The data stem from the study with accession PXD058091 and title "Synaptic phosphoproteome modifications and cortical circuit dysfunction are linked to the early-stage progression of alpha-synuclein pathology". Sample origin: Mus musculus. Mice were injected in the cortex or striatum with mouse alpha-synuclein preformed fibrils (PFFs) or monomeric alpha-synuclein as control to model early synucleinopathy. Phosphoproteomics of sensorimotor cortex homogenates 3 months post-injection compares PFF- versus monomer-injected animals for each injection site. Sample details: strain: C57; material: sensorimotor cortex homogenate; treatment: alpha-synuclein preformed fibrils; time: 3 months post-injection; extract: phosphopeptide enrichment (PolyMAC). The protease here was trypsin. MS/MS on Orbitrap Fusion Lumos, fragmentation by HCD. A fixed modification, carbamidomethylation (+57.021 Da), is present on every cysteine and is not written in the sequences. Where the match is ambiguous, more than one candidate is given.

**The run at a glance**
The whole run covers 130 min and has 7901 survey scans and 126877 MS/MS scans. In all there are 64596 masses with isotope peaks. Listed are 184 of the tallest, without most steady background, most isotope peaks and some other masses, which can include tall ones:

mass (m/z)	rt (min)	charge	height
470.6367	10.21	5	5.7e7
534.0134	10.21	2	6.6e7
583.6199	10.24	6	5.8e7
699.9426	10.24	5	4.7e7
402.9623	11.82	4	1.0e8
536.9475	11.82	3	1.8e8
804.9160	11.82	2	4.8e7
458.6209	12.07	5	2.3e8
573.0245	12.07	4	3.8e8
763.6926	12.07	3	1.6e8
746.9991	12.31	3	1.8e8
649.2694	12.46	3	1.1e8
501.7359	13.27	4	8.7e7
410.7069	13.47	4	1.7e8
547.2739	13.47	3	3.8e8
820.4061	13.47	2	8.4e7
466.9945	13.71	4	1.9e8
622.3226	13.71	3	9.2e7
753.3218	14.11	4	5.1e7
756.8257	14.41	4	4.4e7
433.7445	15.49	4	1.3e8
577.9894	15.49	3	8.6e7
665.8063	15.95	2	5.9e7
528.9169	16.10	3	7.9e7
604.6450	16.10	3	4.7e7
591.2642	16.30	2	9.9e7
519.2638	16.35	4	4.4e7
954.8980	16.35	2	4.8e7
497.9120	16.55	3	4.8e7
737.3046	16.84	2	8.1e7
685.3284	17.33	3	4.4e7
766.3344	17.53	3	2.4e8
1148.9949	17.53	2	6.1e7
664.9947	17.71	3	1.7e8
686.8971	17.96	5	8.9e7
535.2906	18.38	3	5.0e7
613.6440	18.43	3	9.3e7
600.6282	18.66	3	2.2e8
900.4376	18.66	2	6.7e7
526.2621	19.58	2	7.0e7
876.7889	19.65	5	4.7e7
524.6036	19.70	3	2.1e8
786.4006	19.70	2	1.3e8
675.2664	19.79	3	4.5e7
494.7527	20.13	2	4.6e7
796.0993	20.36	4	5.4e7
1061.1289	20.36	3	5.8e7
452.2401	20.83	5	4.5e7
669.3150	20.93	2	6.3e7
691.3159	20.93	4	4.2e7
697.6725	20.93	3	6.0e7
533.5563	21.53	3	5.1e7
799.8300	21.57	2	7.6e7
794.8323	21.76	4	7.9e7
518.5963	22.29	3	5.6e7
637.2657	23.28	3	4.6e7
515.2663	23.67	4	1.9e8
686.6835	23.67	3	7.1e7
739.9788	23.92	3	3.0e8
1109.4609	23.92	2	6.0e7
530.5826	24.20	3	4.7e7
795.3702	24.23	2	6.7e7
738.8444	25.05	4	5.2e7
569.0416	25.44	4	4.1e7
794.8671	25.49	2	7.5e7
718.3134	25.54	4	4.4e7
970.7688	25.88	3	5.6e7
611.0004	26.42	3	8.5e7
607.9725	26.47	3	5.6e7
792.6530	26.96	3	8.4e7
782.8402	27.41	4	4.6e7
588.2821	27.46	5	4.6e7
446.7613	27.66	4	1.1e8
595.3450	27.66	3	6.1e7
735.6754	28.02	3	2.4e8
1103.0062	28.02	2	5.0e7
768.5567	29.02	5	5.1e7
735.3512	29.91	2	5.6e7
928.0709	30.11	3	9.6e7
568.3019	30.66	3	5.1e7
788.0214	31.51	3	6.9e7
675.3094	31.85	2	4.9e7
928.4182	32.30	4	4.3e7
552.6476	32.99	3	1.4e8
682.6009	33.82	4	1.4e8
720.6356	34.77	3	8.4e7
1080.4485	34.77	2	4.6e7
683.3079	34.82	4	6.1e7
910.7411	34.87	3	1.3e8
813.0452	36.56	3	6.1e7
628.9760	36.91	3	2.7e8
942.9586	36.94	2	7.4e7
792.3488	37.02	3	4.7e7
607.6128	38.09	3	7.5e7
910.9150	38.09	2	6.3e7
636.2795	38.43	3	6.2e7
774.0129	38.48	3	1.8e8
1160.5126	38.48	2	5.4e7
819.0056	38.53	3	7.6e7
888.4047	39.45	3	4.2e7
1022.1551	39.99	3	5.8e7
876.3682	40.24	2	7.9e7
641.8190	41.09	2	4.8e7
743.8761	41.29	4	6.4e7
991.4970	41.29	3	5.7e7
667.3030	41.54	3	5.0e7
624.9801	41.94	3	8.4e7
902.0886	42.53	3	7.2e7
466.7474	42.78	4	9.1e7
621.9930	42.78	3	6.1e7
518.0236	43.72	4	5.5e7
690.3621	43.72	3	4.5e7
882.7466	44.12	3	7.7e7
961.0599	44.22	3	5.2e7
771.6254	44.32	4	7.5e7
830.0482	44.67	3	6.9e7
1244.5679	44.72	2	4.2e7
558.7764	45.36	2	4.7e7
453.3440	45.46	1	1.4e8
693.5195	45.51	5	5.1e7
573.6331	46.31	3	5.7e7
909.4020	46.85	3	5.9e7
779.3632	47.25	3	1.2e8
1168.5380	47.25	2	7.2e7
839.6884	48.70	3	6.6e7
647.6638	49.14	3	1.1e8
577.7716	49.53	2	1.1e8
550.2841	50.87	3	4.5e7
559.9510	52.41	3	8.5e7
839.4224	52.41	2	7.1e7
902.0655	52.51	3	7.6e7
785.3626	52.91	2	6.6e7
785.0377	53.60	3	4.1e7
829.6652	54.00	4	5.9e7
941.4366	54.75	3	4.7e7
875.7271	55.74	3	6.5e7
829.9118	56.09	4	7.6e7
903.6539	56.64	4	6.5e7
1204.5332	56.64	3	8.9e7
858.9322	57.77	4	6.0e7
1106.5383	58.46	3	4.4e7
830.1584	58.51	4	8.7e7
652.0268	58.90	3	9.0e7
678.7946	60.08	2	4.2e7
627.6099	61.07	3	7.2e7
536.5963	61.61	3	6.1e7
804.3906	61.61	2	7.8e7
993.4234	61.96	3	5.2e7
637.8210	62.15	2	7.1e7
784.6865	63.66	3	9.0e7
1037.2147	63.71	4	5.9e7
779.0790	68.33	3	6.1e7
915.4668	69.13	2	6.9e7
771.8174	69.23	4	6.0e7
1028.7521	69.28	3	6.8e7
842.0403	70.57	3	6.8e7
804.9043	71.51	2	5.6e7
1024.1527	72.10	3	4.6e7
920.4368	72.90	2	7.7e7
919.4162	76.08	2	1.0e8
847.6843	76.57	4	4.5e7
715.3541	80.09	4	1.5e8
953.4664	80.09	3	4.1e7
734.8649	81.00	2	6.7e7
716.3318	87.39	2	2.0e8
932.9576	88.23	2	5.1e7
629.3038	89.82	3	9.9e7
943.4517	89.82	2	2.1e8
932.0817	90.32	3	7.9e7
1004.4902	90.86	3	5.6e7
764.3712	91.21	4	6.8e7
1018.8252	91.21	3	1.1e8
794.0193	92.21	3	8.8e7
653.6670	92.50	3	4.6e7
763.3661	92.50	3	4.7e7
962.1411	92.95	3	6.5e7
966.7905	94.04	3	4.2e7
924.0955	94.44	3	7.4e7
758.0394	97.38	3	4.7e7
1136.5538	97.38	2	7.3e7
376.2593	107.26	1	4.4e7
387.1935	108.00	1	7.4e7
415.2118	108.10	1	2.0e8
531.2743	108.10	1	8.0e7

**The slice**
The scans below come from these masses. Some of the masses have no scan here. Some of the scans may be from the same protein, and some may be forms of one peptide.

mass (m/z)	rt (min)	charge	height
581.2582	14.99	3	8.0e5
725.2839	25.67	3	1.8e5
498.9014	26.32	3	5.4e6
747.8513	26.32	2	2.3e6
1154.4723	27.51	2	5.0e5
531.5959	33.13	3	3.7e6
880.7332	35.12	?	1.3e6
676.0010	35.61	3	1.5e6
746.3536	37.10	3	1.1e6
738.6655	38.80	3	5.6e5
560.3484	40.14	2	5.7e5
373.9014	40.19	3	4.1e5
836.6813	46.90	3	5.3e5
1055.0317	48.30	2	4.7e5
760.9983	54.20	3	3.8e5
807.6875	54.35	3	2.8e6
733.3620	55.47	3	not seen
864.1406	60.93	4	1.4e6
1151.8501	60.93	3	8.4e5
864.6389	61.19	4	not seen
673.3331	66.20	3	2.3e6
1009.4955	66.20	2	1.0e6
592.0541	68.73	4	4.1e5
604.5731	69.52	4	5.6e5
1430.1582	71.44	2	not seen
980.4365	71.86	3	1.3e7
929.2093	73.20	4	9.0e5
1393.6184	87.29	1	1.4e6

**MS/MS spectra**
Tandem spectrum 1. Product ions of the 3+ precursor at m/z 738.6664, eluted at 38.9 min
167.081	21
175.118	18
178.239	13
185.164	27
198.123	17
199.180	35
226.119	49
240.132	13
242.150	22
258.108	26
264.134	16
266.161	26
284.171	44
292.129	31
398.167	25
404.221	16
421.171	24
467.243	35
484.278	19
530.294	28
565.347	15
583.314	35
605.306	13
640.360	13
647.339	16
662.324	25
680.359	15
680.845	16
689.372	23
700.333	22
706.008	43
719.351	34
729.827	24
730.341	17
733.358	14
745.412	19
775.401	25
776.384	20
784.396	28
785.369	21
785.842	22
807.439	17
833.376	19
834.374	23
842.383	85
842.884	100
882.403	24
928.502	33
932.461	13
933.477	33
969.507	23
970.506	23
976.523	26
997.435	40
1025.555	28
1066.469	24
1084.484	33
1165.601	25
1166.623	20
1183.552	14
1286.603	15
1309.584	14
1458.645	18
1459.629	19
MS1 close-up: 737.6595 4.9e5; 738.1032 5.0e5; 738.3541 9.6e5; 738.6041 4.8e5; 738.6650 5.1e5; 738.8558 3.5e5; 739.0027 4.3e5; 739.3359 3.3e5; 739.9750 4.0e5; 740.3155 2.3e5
Fragment ions: 807.44 = y8; 404.22 = y8(2+); 605.31 = b5; 662.32 = b6; 719.35 = b7; 882.40 = b8; 997.44 = b9; 1084.48 = b10; 1183.55 = b11; 933.48 = y10-98; 467.24 = y10-98(2+); 1066.47 = b10-18; 1309.58 = b13-98; 706.01 = precursor-98(3+); 292.13 = int GSF
Rank 1: RAETFGGYDSVGS[Phospho]PSKGGSFK
Chance of being right: 90%
Competing matches: none found
From: Rho guanine nucleotide exchange factor 18 (Arhgef18, Q6P9R4)

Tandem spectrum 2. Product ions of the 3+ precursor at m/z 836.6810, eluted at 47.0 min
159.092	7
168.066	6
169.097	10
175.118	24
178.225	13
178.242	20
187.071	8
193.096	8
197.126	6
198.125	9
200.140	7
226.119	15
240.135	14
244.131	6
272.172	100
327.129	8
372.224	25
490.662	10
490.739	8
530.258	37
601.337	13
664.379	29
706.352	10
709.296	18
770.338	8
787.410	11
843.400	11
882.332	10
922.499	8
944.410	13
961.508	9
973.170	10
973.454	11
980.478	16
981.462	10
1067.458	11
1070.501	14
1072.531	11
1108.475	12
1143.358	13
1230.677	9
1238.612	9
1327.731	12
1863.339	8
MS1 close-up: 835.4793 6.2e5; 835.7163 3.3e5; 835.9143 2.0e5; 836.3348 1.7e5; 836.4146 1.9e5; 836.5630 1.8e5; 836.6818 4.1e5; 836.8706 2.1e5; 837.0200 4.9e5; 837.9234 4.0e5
Fragment ions: 175.12 = y1; 272.17 = y2; 770.34 = y6; 980.48 = y8; 490.74 = y8(2+); 490.66 = b9(2+); 1143.36 = b10; 882.33 = b9-98
Rank 1: S[Phospho]QNSHGSSDYINASPIMDHDPR
Chance of being right: 40%
Competing matches: SQNSHGSSDYINAS[Phospho]PIMDHDPR, 20%; SQNS[Phospho]HGSSDYINASPIMDHDPR, 10%; SQNSHGSS[Phospho]DYINASPIMDHDPR, 5%
The doubt is over which residue is modified.
From: Receptor-type tyrosine-protein phosphatase N2 (Ptprn2, P80560), if the peptide is right

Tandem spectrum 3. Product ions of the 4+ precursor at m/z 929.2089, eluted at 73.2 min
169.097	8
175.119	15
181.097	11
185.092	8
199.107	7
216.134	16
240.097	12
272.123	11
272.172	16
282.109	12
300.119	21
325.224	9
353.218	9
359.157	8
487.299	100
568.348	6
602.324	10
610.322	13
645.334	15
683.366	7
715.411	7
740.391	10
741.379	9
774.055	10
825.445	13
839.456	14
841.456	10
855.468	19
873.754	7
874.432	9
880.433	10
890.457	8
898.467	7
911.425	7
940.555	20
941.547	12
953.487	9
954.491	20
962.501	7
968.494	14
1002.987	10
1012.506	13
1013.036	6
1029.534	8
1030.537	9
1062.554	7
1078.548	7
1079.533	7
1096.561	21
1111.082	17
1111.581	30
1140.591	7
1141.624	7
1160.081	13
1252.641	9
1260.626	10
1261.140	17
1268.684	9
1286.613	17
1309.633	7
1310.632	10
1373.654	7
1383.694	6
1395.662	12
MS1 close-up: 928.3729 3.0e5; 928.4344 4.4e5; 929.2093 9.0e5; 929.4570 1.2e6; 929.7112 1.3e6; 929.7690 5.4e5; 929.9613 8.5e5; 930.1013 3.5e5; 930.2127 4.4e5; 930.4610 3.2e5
Fragment ions: 175.12 = y1; 487.30 = y4; 602.32 = y5; 715.41 = y6; 940.56 = y8; 741.38 = y19(3+); 1160.08 = y20(2+); 1309.63 = y23(2+); 1373.65 = y24(2+); 272.12 = b3; 359.16 = b4; 683.37 = b7; 740.39 = b8; 839.46 = b9; 968.49 = b10; 1096.56 = b11; 1395.66 = b14; 1268.68 = y11-98; 1383.69 = y12-98; 898.47 = y16-98(2+); 962.50 = y17-98(2+); 1002.99 = y17-17(2+); 1062.55 = y19-98(2+); 1111.08 = y20-98(2+); 1260.63 = y23-98(2+); 1078.55 = b11-18; 1079.53 = b11-17; 181.10 = int PT-18; 185.09 = int PS; 199.11 = int PT; 216.13 = int SK; 282.11 = int PSD-18; 300.12 = int PSD; 325.22 = int KPV; 353.22 = int PVGV; 610.32 = int PVGVEQ; 1111.58 = y20-98(2+) 13C
Rank 1: DGVSKPVGVEQPSDPTVQDALLDQMS[Phospho]PKLDPSKR
Chance of being right: 99%
Competing matches: none found
From: Transforming acidic coiled-coil-containing protein 1 (Tacc1, Q6Y685)

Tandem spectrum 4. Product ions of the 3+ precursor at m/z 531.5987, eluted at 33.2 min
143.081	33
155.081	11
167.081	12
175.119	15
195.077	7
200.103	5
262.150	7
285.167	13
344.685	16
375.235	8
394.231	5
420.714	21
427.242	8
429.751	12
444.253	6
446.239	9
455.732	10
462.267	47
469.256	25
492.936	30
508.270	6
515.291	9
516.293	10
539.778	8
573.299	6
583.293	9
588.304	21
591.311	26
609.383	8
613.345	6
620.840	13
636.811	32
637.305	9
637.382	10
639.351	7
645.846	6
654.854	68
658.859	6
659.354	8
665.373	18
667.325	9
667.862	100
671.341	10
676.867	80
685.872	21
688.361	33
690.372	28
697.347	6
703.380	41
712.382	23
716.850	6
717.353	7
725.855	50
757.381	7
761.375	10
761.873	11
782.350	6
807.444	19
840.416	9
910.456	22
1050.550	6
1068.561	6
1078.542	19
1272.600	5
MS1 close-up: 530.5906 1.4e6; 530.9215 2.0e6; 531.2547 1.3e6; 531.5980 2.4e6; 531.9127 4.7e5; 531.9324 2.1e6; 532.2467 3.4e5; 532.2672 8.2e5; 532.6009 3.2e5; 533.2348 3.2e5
Fragment ions: 175.12 = y1; 262.15 = y2; 375.24 = y3; 462.27 = y4; 591.31 = y5; 688.36 = y6; 344.69 = y6(2+); 697.35 = y12(2+); 725.86 = y13(2+); 761.38 = y14(2+); 143.08 = b2; 200.10 = b3; 427.24 = b5; 637.38 = b7; 444.25 = y4-18; 573.30 = y5-18; 671.34 = y6-17; 757.38 = y7-98; 1068.56 = y10-98; 676.87 = y13-98(2+); 716.85 = y13-18(2+); 712.38 = y14-98(2+); 807.44 = b9-98; 609.38 = a7; 285.17 = int GAR; 717.35 = y13-18(2+) 13C; 761.87 = y14(2+) 13C
Rank 1: AAGARPLTS[Phospho]PESLSR
Chance of being right: 75%
Competing matches: AAGARPLT[Phospho]SPESLSR, 25%
The doubt is over which residue is modified.
From: Large proline-rich protein BAG6 (Bag6, Q9Z1R2)

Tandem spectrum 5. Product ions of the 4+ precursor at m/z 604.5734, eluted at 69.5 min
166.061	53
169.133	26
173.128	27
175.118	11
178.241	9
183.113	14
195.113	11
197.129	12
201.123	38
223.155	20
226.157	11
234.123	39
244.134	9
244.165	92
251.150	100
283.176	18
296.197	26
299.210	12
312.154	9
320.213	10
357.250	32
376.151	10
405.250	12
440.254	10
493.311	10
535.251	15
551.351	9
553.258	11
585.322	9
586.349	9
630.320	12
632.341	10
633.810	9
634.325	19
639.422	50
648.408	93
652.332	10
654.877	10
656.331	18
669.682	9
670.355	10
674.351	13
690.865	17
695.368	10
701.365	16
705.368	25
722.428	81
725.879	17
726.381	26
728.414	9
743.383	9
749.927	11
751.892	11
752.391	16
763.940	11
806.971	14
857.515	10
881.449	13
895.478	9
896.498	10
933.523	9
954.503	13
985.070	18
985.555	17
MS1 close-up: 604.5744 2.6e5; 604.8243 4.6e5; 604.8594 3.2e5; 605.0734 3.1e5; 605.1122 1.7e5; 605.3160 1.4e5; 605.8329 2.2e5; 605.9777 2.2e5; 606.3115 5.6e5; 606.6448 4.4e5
Fragment ions: 244.17 = y2; 357.25 = y3; 551.35 = y5; 648.41 = y6; 633.81 = y11(2+); 725.88 = y13(2+); 954.50 = y18(2+); 701.37 = y20(3+); 201.12 = b2; 226.16 = y2-18; 183.11 = b2-18; 296.20 = b3-18; 173.13 = a2; 405.25 = int IPPP; 553.26 = int PPPSSS; 726.38 = y13(2+) 13C
Rank 1: VTIPPPSSSVAISNHVT[Phospho]PPPIPK
Chance of being right: 70%
Competing matches: VTIPPPSSSVAIS[Phospho]NHVTPPPIPK, 20%
The doubt is over which residue is modified.
From: Adaptin ear-binding coat-associated protein 1 (Necap1, Q9CR95)

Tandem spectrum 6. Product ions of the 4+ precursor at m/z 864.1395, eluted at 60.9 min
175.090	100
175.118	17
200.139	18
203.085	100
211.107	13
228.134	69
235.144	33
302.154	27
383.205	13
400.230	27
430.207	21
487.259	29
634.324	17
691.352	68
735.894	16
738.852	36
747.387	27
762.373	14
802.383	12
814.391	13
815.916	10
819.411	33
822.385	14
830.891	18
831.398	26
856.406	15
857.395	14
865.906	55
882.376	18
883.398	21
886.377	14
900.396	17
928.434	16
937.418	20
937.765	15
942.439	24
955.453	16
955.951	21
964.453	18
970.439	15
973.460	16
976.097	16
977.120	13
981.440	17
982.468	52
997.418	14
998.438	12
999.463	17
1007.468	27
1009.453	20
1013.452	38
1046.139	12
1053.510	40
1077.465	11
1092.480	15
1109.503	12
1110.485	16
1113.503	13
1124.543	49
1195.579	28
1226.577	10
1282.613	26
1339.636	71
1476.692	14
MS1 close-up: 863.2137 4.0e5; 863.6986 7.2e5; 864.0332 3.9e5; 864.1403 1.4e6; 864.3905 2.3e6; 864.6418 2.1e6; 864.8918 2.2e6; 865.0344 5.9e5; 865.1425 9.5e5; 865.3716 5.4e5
Fragment ions: 175.12 = y1; 400.23 = y3; 487.26 = y4; 634.32 = y5; 691.35 = y6; 819.41 = y7; 982.47 = y8; 1053.51 = y9; 1124.54 = y10; 1195.58 = y11; 1282.61 = y12; 1339.64 = y13; 1476.69 = y14; 738.85 = y14(2+); 830.89 = y16(2+); 1013.45 = y19(2+); 1113.50 = y21(2+); 203.09 = b2; 302.15 = b3; 430.21 = b4; 383.21 = y3-17; 802.38 = y7-17; 964.45 = y8-18; 822.39 = y16-17(2+); 942.44 = b9-18; 1077.47 = b20-18(2+); 175.09 = a2; 200.14 = int VQ-28; 228.13 = int VQ; 831.40 = y16(2+) 13C
Rank 1: AMVQVSDQTMHSIPTS[Phospho]PSHGSAAAYQGFSPQR
Chance of being right: 85%
Competing matches: AMVQVSDQTMHSIPT[Phospho]SPSHGSAAAYQGFSPQR, 10%
The doubt is over which residue is modified.
From: Pleckstrin homology domain containing, family A member 5 (Plekha5, E9Q6H8)

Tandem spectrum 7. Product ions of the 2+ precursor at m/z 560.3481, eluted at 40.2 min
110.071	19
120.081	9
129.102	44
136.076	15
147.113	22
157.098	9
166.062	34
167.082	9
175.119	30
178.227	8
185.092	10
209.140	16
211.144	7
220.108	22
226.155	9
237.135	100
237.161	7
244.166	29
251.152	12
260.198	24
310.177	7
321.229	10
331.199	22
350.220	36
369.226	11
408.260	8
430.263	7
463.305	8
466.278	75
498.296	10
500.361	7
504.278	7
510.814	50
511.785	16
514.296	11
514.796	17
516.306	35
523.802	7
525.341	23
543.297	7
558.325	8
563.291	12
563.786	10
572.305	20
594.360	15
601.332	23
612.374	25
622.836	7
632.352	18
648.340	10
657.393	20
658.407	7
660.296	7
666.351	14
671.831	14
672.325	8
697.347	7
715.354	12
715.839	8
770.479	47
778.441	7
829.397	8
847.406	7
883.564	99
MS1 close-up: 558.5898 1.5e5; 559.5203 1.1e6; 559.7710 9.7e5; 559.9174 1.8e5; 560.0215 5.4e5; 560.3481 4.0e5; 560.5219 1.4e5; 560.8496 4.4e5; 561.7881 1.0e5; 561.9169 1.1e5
Fragment ions: 147.11 = y1; 244.17 = y2; 331.20 = y3; 430.26 = y4; 558.33 = y5; 657.39 = y6; 770.48 = y7; 883.56 = y8; 510.81 = y9(2+); 237.14 = b2; 350.22 = b3; 463.31 = b4; 129.10 = y1-18; 226.16 = y2-18; 209.14 = a2; 110.07 = Imm-H
Rank 1: VHLIVQVSPK
Chance of being right: 99%
Competing matches: none found
From: Neurotrimin (Ntm, Q99PJ0)

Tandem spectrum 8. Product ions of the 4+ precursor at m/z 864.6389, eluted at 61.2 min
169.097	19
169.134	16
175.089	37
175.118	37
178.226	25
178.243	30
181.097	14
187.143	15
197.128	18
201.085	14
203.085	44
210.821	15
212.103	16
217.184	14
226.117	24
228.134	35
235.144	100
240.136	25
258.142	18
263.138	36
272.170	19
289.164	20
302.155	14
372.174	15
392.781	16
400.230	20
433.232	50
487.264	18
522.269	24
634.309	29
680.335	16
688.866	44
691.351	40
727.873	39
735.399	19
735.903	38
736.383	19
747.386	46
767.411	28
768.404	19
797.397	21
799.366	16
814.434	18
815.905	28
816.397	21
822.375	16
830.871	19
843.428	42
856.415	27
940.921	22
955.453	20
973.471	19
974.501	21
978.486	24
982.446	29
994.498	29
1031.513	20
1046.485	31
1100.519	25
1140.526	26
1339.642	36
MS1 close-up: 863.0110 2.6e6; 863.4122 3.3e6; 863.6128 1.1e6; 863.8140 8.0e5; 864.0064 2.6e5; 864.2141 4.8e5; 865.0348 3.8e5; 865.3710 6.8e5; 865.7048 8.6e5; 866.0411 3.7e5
Fragment ions: 175.12 = y1; 400.23 = y3; 487.26 = y4; 691.35 = y6; 1339.64 = y13; 973.47 = y19(2+); 203.09 = b2; 302.16 = b3; 822.38 = y16-17(2+); 175.09 = a2
Rank 1: AMVQVS[Phospho]DQTMHSIPTSPSHGSAAAYQGFSPQR picked at isotope +2
Chance of being right: 30%
Competing matches: AMVQVSDQTMHS[Phospho]IPTSPSHGSAAAYQGFSPQR picked at isotope +2, 20%; AMVQVSDQTMHSIPTS[Phospho]PSHGSAAAYQGFSPQR picked at isotope +2, 15%; AMVQVSDQT[Phospho]MHSIPTSPSHGSAAAYQGFSPQR picked at isotope +2, 10%
The doubt is over which residue is modified.
From: Pleckstrin homology domain containing, family A member 5 (Plekha5, E9Q6H8), if the peptide is right

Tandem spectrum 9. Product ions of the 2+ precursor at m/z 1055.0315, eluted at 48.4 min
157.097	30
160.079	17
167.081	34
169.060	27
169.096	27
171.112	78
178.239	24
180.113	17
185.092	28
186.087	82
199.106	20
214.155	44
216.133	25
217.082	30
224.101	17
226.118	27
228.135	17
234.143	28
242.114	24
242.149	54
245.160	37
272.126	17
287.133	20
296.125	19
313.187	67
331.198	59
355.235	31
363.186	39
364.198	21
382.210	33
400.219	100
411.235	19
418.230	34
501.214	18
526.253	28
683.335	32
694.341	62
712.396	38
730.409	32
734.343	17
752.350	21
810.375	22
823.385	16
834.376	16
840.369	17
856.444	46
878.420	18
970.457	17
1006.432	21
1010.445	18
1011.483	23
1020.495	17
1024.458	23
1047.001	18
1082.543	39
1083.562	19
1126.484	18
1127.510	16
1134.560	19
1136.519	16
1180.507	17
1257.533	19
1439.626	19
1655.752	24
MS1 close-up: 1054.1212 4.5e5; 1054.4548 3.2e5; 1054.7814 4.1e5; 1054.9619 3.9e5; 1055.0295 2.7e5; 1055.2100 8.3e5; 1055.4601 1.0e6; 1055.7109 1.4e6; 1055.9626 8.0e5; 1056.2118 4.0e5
Fragment ions: 363.19 = y3; 526.25 = y4; 694.34 = y6; 823.39 = y7; 1126.48 = y10; 1257.53 = y11; 1655.75 = y15; 242.15 = b2; 355.24 = b3; 214.16 = a2
Rank 1: QLIVGVNKMDSTEPAYSEK
Chance of being right: 98%
Competing matches: none found
From: Elongation factor 1-alpha 2 (Eef1a2, P62631)

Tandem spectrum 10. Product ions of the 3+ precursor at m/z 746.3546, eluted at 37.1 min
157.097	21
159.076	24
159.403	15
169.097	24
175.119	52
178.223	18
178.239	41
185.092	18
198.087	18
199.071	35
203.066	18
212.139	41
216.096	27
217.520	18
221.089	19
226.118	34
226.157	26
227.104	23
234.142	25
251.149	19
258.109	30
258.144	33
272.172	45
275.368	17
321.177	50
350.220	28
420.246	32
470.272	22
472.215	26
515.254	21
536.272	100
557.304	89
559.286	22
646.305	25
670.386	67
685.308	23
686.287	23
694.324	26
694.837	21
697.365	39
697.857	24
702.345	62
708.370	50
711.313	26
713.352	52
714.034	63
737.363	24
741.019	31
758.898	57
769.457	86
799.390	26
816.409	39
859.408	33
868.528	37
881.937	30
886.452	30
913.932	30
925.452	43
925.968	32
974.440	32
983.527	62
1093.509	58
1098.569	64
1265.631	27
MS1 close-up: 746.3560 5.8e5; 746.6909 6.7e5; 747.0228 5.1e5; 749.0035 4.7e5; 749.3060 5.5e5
Fragment ions: 234.14 = y2; 321.18 = y3; 420.25 = y4; 557.30 = y5; 670.39 = y6; 769.46 = y7; 868.53 = y8; 1098.57 = y10; 212.14 = b2-18; 799.39 = b8-98; 350.22 = int VLH
Rank 1: KTS[Phospho]LDGSQNQDDVVLHVSSK
Chance of being right: 35%
Competing matches: KTSLDGS[Phospho]QNQDDVVLHVSSK, 30%; KT[Phospho]SLDGSQNQDDVVLHVSSK, 20%
The doubt is over which residue is modified.
From: Neuron navigator 3 (Nav3, Q80TN7)

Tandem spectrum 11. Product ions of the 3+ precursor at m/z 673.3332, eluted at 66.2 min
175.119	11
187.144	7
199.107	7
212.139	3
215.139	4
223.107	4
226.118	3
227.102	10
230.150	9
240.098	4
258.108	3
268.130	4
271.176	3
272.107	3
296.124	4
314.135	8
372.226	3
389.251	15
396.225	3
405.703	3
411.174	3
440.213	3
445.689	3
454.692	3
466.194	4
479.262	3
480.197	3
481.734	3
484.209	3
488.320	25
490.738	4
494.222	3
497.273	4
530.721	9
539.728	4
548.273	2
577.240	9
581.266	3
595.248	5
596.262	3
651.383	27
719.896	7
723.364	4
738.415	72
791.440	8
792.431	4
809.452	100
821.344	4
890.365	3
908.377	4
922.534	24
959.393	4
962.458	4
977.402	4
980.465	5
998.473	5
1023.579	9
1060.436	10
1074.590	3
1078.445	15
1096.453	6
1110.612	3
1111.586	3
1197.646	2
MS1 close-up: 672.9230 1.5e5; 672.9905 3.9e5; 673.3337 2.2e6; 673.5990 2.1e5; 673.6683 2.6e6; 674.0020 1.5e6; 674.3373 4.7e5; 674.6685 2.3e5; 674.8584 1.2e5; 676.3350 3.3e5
Fragment ions: 175.12 = y1; 389.25 = y3; 488.32 = y4; 651.38 = y5; 738.42 = y6; 809.45 = y7; 922.53 = y8; 1023.58 = y9; 1110.61 = y10; 1197.65 = y11; 230.15 = b2; 595.25 = b5; 821.34 = b7; 411.17 = b7(2+); 908.38 = b8; 454.69 = b8(2+); 1096.45 = b10; 271.18 = y2-17; 372.23 = y3-17; 791.44 = y7-18; 792.43 = y7-17; 212.14 = b2-18; 396.23 = b4-98; 497.27 = b5-98; 577.24 = b5-18; 723.36 = b7-98; 890.37 = b8-18; 405.70 = b8-98(2+); 445.69 = b8-18(2+); 977.40 = b9-18; 998.47 = b10-98; 1078.45 = b10-18; 539.73 = b10-18(2+); 596.26 = b11-18(2+); 187.14 = int TI-28; 199.11 = int PT; 215.14 = int TI; 227.10 = int PE; 296.12 = int PES-18; 314.14 = int PES
Rank 1: TKS[Phospho]PTPESSTIASYVTLR
Chance of being right: 90%
Competing matches: TKSPT[Phospho]PESSTIASYVTLR, 5%
The doubt is over which residue is modified.
From: Pleckstrin homology domain containing, family A member 5 (Plekha5, E9Q6H8)

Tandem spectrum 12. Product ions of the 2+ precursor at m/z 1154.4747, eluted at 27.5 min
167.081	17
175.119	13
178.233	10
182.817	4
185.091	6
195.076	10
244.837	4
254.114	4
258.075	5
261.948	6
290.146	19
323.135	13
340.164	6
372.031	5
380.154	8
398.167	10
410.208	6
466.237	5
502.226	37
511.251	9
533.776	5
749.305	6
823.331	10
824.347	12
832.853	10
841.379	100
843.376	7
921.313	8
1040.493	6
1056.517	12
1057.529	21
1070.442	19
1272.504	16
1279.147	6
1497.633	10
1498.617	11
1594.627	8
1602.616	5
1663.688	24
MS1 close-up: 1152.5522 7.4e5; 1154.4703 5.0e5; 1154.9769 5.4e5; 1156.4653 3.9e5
Fragment ions: 175.12 = y1; 290.15 = y2; 502.23 = y4; 841.38 = y7; 1070.44 = y10; 1272.50 = y12; 1497.63 = y14; 749.31 = y14(2+); 824.35 = y7-17; 1663.69 = y16-98
Rank 1: GSTTSIPS[Phospho]PQSDGGDPNQPDDR
Chance of being right: 80%
Competing matches: GSTTS[Phospho]IPSPQSDGGDPNQPDDR, 5%
The doubt is over which residue is modified.
From: Nucleotidyltransferase MB21D2 (Mb21d2, Q8C525)

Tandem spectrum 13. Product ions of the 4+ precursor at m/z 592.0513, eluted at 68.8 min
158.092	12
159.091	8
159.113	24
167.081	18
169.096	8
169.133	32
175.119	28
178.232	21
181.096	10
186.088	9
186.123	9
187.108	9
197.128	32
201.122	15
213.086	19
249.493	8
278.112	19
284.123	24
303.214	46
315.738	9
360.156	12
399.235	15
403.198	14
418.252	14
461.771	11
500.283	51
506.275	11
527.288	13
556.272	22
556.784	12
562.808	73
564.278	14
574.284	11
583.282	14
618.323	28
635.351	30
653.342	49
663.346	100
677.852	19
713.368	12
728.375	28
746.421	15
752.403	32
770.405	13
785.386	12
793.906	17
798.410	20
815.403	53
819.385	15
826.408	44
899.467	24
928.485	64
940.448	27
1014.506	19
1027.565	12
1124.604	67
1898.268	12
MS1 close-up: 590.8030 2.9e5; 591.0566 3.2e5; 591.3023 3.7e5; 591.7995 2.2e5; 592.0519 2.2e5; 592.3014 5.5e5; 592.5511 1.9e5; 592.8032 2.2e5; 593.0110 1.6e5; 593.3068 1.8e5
Fragment ions: 175.12 = y1; 303.21 = y2; 728.38 = y5; 815.40 = y6; 928.49 = y7; 1027.57 = y8; 1124.60 = y9; 562.81 = y9(2+); 677.85 = y11(2+); 713.37 = y12(2+); 399.24 = b3; 500.28 = b4; 663.35 = b5; 826.41 = b6; 940.45 = b7; 158.09 = y1-17; 564.28 = y4-17; 618.32 = y10-18(2+); 635.35 = a5; 798.41 = a6; 169.13 = int PV-28; 186.09 = int NA; 197.13 = int PV; 201.12 = int IS; 278.11 = int YN
Rank 1: RLETYYNATEPVISFYDKR
Chance of being right: 99%
Competing matches: none found
From: Adenylate kinase isoenzyme 1 (Ak1, Q9R0Y5)

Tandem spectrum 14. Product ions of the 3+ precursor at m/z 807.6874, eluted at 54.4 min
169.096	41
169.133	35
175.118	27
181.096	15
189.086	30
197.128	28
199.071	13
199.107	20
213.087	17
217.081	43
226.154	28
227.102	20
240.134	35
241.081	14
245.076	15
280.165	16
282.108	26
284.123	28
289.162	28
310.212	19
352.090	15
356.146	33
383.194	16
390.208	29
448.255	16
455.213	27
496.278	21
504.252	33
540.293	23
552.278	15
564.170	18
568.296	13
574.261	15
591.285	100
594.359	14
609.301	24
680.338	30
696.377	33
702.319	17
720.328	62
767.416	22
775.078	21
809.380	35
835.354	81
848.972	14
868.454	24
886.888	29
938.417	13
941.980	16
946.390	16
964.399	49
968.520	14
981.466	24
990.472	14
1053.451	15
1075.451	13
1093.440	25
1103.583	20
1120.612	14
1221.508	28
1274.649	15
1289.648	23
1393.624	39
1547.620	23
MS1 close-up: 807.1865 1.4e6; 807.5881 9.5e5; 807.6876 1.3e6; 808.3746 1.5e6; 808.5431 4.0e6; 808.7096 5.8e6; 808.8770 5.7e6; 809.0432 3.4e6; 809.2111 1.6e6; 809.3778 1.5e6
Fragment ions: 175.12 = y1; 540.29 = y4; 696.38 = y6; 767.42 = y7; 868.45 = y8; 217.08 = b2; 199.07 = b2-18; 189.09 = a2
Rank 1: SEQPEEVLSS[Phospho]EEETAGVEHVR
Chance of being right: 40%
Competing matches: SEQPEEVLS[Phospho]SEEETAGVEHVR, 40%
The doubt is over which residue is modified.
From: Receptor-type tyrosine-protein phosphatase N2 (Ptprn2, P80560), if the peptide is right

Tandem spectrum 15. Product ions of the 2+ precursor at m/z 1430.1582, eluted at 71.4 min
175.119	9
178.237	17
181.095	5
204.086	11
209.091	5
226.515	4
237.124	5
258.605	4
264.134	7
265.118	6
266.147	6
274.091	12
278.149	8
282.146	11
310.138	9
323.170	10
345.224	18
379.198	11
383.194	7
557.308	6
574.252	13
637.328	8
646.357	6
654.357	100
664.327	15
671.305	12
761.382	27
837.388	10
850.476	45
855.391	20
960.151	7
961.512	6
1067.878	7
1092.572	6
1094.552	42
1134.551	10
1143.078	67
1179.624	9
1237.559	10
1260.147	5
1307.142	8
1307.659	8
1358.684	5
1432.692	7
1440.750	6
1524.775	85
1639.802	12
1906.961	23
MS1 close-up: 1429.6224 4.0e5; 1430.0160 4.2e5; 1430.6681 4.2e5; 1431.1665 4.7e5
Fragment ions: 175.12 = y1; 345.22 = y3; 557.31 = y5; 654.36 = y6; 850.48 = y8; 1092.57 = y10; 1524.78 = y14; 1639.80 = y15; 1906.96 = y18; 1094.55 = y21(2+); 1143.08 = y22(2+); 265.12 = b2; 637.33 = y6-17; 961.51 = y9-17; 574.25 = b5-98; 671.31 = b6-98; 855.39 = b8-98; 237.12 = a2; 264.13 = int PPS-18; 282.15 = int PPS; 310.14 = int PPD; 379.20 = int PPPS; 383.19 = int PGLD
Rank 1: TYET[Phospho]PPPSPGLDPTFSNQPVPPDAVR
Chance of being right: 70%
Competing matches: T[Phospho]YETPPPSPGLDPTFSNQPVPPDAVR, 20%
The doubt is over which residue is modified.
From: MAGUK p55 subfamily member 2 (Mpp2, Q9WV34)

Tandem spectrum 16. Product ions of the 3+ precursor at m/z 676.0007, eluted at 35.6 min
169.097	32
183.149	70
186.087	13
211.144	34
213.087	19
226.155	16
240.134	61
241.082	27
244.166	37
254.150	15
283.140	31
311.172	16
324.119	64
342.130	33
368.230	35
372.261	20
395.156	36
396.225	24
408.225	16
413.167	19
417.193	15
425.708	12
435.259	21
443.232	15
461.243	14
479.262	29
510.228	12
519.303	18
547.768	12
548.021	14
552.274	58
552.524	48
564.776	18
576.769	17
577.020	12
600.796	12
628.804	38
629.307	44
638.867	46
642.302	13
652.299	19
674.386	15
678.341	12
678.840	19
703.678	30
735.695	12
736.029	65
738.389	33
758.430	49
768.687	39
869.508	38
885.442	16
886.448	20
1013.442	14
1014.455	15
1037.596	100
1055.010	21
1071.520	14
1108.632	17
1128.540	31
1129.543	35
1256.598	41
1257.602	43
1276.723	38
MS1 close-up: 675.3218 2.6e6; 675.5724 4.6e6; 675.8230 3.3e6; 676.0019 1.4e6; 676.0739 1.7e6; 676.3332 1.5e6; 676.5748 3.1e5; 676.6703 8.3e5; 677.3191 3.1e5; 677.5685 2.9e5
Fragment ions: 869.51 = y8; 435.26 = y8(2+); 1037.60 = y10; 519.30 = y10(2+); 1108.63 = y11; 1276.72 = y13; 638.87 = y13(2+); 674.39 = y14(2+); 758.43 = y16(2+); 241.08 = b2-98; 342.13 = b3-98; 413.17 = b4-98; 652.30 = b7-98; 240.13 = int APA; 311.17 = int APAA; 408.23 = int PAAPA; 479.26 = int PAAPAA
Rank 1: [Acetyl]-S[Phospho]ETAPAAPAAPAPAEKTPVK
Chance of being right: 55%
Competing matches: [Acetyl]-SET[Phospho]APAAPAAPAPAEKTPVK, 30%
The doubt is over which residue is modified.
From: Histone H1.4 (H1-4, P43274)

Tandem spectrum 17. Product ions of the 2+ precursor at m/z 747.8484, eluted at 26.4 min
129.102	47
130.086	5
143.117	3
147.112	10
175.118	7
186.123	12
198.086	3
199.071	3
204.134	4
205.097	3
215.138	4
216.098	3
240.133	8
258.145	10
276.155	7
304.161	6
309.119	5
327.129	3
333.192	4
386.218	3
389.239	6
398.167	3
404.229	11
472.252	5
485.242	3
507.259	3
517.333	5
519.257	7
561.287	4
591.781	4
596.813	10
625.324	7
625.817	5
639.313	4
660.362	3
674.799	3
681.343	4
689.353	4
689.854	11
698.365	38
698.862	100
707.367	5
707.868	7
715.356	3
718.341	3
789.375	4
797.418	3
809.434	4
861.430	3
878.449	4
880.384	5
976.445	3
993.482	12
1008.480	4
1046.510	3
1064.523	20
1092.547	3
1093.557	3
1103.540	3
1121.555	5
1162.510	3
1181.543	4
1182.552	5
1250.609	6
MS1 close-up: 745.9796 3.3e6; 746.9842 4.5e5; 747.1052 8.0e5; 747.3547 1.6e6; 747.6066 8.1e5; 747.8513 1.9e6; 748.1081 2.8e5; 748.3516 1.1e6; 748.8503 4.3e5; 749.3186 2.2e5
Fragment ions: 147.11 = y1; 276.16 = y2; 389.24 = y3; 517.33 = y4; 809.43 = y6; 976.45 = y7; 1162.51 = y9; 205.10 = b2; 333.19 = b3; 404.23 = b4; 519.26 = b5; 674.80 = b11(2+); 129.10 = y1-18; 130.09 = y1-17; 258.15 = y2-18; 878.45 = y7-98; 993.48 = y8-98; 1064.52 = y9-98; 596.81 = y10-98(2+); 625.32 = y11-98(2+); 386.22 = b4-18; 880.38 = b8-98; 1008.48 = b9-98; 1121.56 = b10-98; 561.29 = b10-98(2+); 1250.61 = b11-98; 698.86 = precursor-98(2+); 186.12 = int GK
Rank 1: FGKADS[Phospho]YEKLEK
Chance of being right: 99%
Competing matches: none found
From: Cyclin-dependent kinase 14 (Cdk14, O35495)

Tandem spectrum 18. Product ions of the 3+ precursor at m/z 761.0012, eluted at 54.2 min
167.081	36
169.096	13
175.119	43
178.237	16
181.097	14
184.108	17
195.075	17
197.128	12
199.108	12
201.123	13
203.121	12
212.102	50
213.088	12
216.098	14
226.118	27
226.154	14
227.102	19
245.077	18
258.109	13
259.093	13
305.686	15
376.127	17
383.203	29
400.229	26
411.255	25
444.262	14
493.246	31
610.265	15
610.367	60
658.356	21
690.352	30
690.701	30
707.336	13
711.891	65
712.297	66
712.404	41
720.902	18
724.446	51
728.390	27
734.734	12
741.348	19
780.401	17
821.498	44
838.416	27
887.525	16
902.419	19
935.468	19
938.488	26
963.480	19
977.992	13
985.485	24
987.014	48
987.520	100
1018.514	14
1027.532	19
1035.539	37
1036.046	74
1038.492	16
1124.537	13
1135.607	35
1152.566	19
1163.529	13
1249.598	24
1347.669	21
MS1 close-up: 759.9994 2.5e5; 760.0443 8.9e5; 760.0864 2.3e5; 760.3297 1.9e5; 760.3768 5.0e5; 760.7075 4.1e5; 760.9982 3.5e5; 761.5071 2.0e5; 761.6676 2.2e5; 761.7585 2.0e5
Fragment ions: 175.12 = y1; 610.37 = y5; 305.69 = y5(2+); 985.49 = y8; 493.25 = y8(2+); 201.12 = b2; 444.26 = y8-98(2+)
Rank 1: SLSPS[Phospho]PDSSTAADPPT[Phospho]PPQLR
Chance of being right: 25%
Competing matches: SLS[Phospho]PSPDSSTAADPPT[Phospho]PPQLR, 15%; SLSPSPDSST[Phospho]AADPPT[Phospho]PPQLR, 5%
The doubt is over which residue is modified.
From: Pleckstrin homology domain containing, family A member 5 (Plekha5, E9Q6H8), if the peptide is right

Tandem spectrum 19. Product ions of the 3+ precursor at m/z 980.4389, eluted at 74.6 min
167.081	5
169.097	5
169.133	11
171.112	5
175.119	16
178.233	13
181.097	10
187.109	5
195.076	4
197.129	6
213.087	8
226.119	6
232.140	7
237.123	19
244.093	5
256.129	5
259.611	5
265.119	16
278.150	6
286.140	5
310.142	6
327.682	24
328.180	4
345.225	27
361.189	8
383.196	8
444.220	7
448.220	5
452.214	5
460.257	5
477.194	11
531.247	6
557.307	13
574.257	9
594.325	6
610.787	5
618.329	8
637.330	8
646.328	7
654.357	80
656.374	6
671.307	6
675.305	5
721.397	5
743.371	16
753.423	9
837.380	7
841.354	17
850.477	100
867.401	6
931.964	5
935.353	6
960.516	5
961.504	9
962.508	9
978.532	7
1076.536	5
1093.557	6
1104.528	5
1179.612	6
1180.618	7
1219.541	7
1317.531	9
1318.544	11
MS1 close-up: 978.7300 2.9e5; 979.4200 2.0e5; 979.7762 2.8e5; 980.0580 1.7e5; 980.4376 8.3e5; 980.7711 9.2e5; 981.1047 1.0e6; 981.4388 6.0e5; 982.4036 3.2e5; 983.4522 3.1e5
Fragment ions: 175.12 = y1; 345.23 = y3; 460.26 = y4; 557.31 = y5; 654.36 = y6; 327.68 = y6(2+); 753.42 = y7; 850.48 = y8; 978.53 = y9; 1179.61 = y11; 265.12 = b2; 637.33 = y6-17; 960.52 = y9-18; 961.50 = y9-17; 477.19 = b4-98; 574.26 = b5-98; 671.31 = b6-98; 935.35 = b8-98; 1317.53 = b12-98; 237.12 = a2; 169.13 = int PV-28; 171.11 = int GL; 197.13 = int PV; 213.09 = int DP; 226.12 = int QP; 286.14 = int GLD; 310.14 = int PPD; 383.20 = int PGLD; 675.31 = int PTFSNQ; 962.51 = y9-17 13C; 1180.62 = y11 13C; 1318.54 = b12-98 13C
Rank 1: TYET[Phospho]PPPS[Phospho]PGLDPTFSNQPVPPDAVR
Chance of being right: 98%
Competing matches: none found
From: MAGUK p55 subfamily member 2 (Mpp2, Q9WV34)

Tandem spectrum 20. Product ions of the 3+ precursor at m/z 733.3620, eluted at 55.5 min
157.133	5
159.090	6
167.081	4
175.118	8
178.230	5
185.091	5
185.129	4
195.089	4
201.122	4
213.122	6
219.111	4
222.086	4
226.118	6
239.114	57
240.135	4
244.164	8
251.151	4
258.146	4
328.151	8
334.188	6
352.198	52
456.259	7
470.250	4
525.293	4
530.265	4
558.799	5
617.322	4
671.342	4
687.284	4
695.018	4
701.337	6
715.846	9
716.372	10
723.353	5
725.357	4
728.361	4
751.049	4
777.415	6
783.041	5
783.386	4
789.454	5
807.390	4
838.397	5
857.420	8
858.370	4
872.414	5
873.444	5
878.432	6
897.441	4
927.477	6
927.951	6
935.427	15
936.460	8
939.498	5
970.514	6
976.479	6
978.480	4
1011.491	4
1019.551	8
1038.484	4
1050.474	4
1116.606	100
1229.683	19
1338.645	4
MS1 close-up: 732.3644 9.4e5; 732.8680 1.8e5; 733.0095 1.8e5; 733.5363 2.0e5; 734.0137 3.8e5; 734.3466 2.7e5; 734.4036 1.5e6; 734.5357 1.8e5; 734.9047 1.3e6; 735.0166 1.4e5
Fragment ions: -
Rank 1: no reliable match

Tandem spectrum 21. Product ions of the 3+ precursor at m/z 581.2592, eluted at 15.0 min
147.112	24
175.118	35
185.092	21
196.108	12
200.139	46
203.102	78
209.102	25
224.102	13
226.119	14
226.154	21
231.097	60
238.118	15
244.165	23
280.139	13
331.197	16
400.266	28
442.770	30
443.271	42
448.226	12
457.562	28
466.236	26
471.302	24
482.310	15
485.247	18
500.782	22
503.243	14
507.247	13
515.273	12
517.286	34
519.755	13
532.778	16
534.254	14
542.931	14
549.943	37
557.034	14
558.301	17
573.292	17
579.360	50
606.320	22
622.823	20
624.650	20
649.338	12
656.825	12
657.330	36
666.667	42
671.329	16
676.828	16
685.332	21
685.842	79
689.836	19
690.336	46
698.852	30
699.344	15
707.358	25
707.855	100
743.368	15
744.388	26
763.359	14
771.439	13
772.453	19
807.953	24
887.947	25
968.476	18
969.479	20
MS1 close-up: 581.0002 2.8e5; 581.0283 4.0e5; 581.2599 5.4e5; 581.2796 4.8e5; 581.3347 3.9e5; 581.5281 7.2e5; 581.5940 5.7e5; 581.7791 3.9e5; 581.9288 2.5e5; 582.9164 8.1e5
Fragment ions: 175.12 = y1; 400.27 = y3; 471.30 = y4; 771.44 = y7; 442.77 = y8(2+); 231.10 = b2; 656.83 = y12-98(2+); 707.36 = y13-98(2+); 203.10 = a2
Rank 1: TETS[Phospho]EDDLGDKAPKR
Chance of being right: 95%
Competing matches: none found
From: Receptor expression-enhancing protein 2 (Reep2, Q8VCD6)

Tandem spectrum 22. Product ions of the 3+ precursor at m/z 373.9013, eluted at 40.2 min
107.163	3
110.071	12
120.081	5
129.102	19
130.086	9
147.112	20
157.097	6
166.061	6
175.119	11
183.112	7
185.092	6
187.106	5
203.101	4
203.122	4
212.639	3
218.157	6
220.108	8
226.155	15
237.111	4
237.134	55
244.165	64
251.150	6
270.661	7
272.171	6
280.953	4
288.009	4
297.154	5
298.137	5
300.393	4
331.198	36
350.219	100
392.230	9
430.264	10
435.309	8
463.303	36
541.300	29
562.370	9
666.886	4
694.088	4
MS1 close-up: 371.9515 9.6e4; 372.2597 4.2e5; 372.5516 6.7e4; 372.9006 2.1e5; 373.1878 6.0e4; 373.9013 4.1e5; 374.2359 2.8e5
Same neutral mass as scan 7, in a different charge state and at about the same time. Shared peaks include that scan's b2, b3, b4, y1, y2, y3 and y4.
Fragment ions: 147.11 = y1; 244.17 = y2; 331.20 = y3; 430.26 = y4; 237.13 = b2; 350.22 = b3; 463.30 = b4; 562.37 = b5; 129.10 = y1-18; 130.09 = y1-17; 226.16 = y2-18; 157.10 = y3-18(2+); 541.30 = y5-17; 270.66 = y5-18(2+); 435.31 = a4; 185.09 = int SP; 187.11 = int VS; 251.15 = int HL; 110.07 = Imm-H
Rank 1: VHLIVQVSPK
Chance of being right: 99%
Competing matches: none found
From: Neurotrimin (Ntm, Q99PJ0)

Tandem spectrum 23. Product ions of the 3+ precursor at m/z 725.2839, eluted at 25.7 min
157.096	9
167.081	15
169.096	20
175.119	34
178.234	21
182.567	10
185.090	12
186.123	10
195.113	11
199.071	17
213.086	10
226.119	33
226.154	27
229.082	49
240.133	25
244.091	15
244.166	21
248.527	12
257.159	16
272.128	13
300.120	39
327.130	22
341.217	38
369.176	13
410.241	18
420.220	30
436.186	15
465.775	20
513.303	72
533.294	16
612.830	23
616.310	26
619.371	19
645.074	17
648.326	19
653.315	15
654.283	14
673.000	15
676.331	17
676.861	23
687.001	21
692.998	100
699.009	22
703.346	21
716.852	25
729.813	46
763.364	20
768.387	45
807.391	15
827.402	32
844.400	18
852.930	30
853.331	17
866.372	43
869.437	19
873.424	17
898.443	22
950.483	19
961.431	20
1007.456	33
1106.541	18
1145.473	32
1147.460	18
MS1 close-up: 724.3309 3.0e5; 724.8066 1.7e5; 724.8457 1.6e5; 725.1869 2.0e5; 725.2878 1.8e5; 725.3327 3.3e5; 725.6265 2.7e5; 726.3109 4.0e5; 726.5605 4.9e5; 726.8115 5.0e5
Fragment ions: 175.12 = y1; 420.22 = y4; 533.29 = y5; 648.33 = y6; 763.36 = y7; 185.09 = b2; 300.12 = b3; 961.43 = y9-98; 167.08 = b2-18; 654.28 = b7-18; 157.10 = a2; 272.13 = a3
Rank 1: SPDEATAADQES[Phospho]EDDLSASR
Chance of being right: 85%
Competing matches: none found
From: FERM, ARHGEF and pleckstrin domain-containing protein 1 (Farp1, F8VPU2)

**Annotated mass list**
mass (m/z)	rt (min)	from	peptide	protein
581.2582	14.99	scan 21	TETS[Phospho]EDDLGDKAPKR	Reep2
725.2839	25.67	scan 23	SPDEATAADQES[Phospho]EDDLSASR	Farp1
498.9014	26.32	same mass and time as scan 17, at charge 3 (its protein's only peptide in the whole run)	FGKADS[Phospho]YEKLEK	Cdk14 (rests on one peptide)
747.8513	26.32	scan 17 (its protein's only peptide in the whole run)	FGKADS[Phospho]YEKLEK	Cdk14 (rests on one peptide)
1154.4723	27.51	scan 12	GSTTSIPS[Phospho]PQSDGGDPNQPDDR (site uncertain)	Mb21d2
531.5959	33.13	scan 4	AAGARPLTS[Phospho]PESLSR (site uncertain)	Bag6
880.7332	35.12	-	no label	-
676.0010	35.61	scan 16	[Acetyl]-S[Phospho]ETAPAAPAAPAPAEKTPVK (site uncertain)	H1-4
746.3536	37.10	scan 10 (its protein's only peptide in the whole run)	KTS[Phospho]LDGSQNQDDVVLHVSSK (site uncertain)	Nav3 (rests on one peptide)
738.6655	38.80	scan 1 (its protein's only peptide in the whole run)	RAETFGGYDSVGS[Phospho]PSKGGSFK	Arhgef18 (rests on one peptide)
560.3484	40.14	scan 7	VHLIVQVSPK	Ntm
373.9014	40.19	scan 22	VHLIVQVSPK	Ntm
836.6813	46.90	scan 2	S[Phospho]QNSHGSSDYINASPIMDHDPR (only a guess)	Ptprn2, if the peptide is right
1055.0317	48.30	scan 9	QLIVGVNKMDSTEPAYSEK	Eef1a2
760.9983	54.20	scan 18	SLSPS[Phospho]PDSSTAADPPT[Phospho]PPQLR (only a guess)	Plekha5, if the peptide is right
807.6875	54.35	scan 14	SEQPEEVLSS[Phospho]EEETAGVEHVR (only a guess)	Ptprn2, if the peptide is right
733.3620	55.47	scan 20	no label	-
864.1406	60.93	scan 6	AMVQVSDQTMHSIPTS[Phospho]PSHGSAAAYQGFSPQR (site uncertain)	Plekha5
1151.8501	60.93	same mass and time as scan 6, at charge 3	AMVQVSDQTMHSIPTS[Phospho]PSHGSAAAYQGFSPQR (site uncertain)	Plekha5
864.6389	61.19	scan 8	AMVQVS[Phospho]DQTMHSIPTSPSHGSAAAYQGFSPQR picked at isotope +2 (only a guess)	Plekha5, if the peptide is right
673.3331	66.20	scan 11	TKS[Phospho]PTPESSTIASYVTLR (site uncertain)	Plekha5
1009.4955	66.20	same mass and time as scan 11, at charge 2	TKS[Phospho]PTPESSTIASYVTLR (site uncertain)	Plekha5
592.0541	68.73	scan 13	RLETYYNATEPVISFYDKR	Ak1
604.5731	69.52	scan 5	VTIPPPSSSVAISNHVT[Phospho]PPPIPK (site uncertain)	Necap1
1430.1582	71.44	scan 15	TYET[Phospho]PPPSPGLDPTFSNQPVPPDAVR (site uncertain)	Mpp2
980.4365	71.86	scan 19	TYET[Phospho]PPPS[Phospho]PGLDPTFSNQPVPPDAVR	Mpp2
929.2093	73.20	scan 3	DGVSKPVGVEQPSDPTVQDALLDQMS[Phospho]PKLDPSKR	Tacc1
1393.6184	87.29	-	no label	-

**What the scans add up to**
- Scans 6 and 11: 2 peptides of Pleckstrin homology domain containing, family A member 5 (Plekha5, E9Q6H8). These scans cover residues 535-566 and 1018-1035 of its 1269 residues. Scans 8 and 18 may belong here too.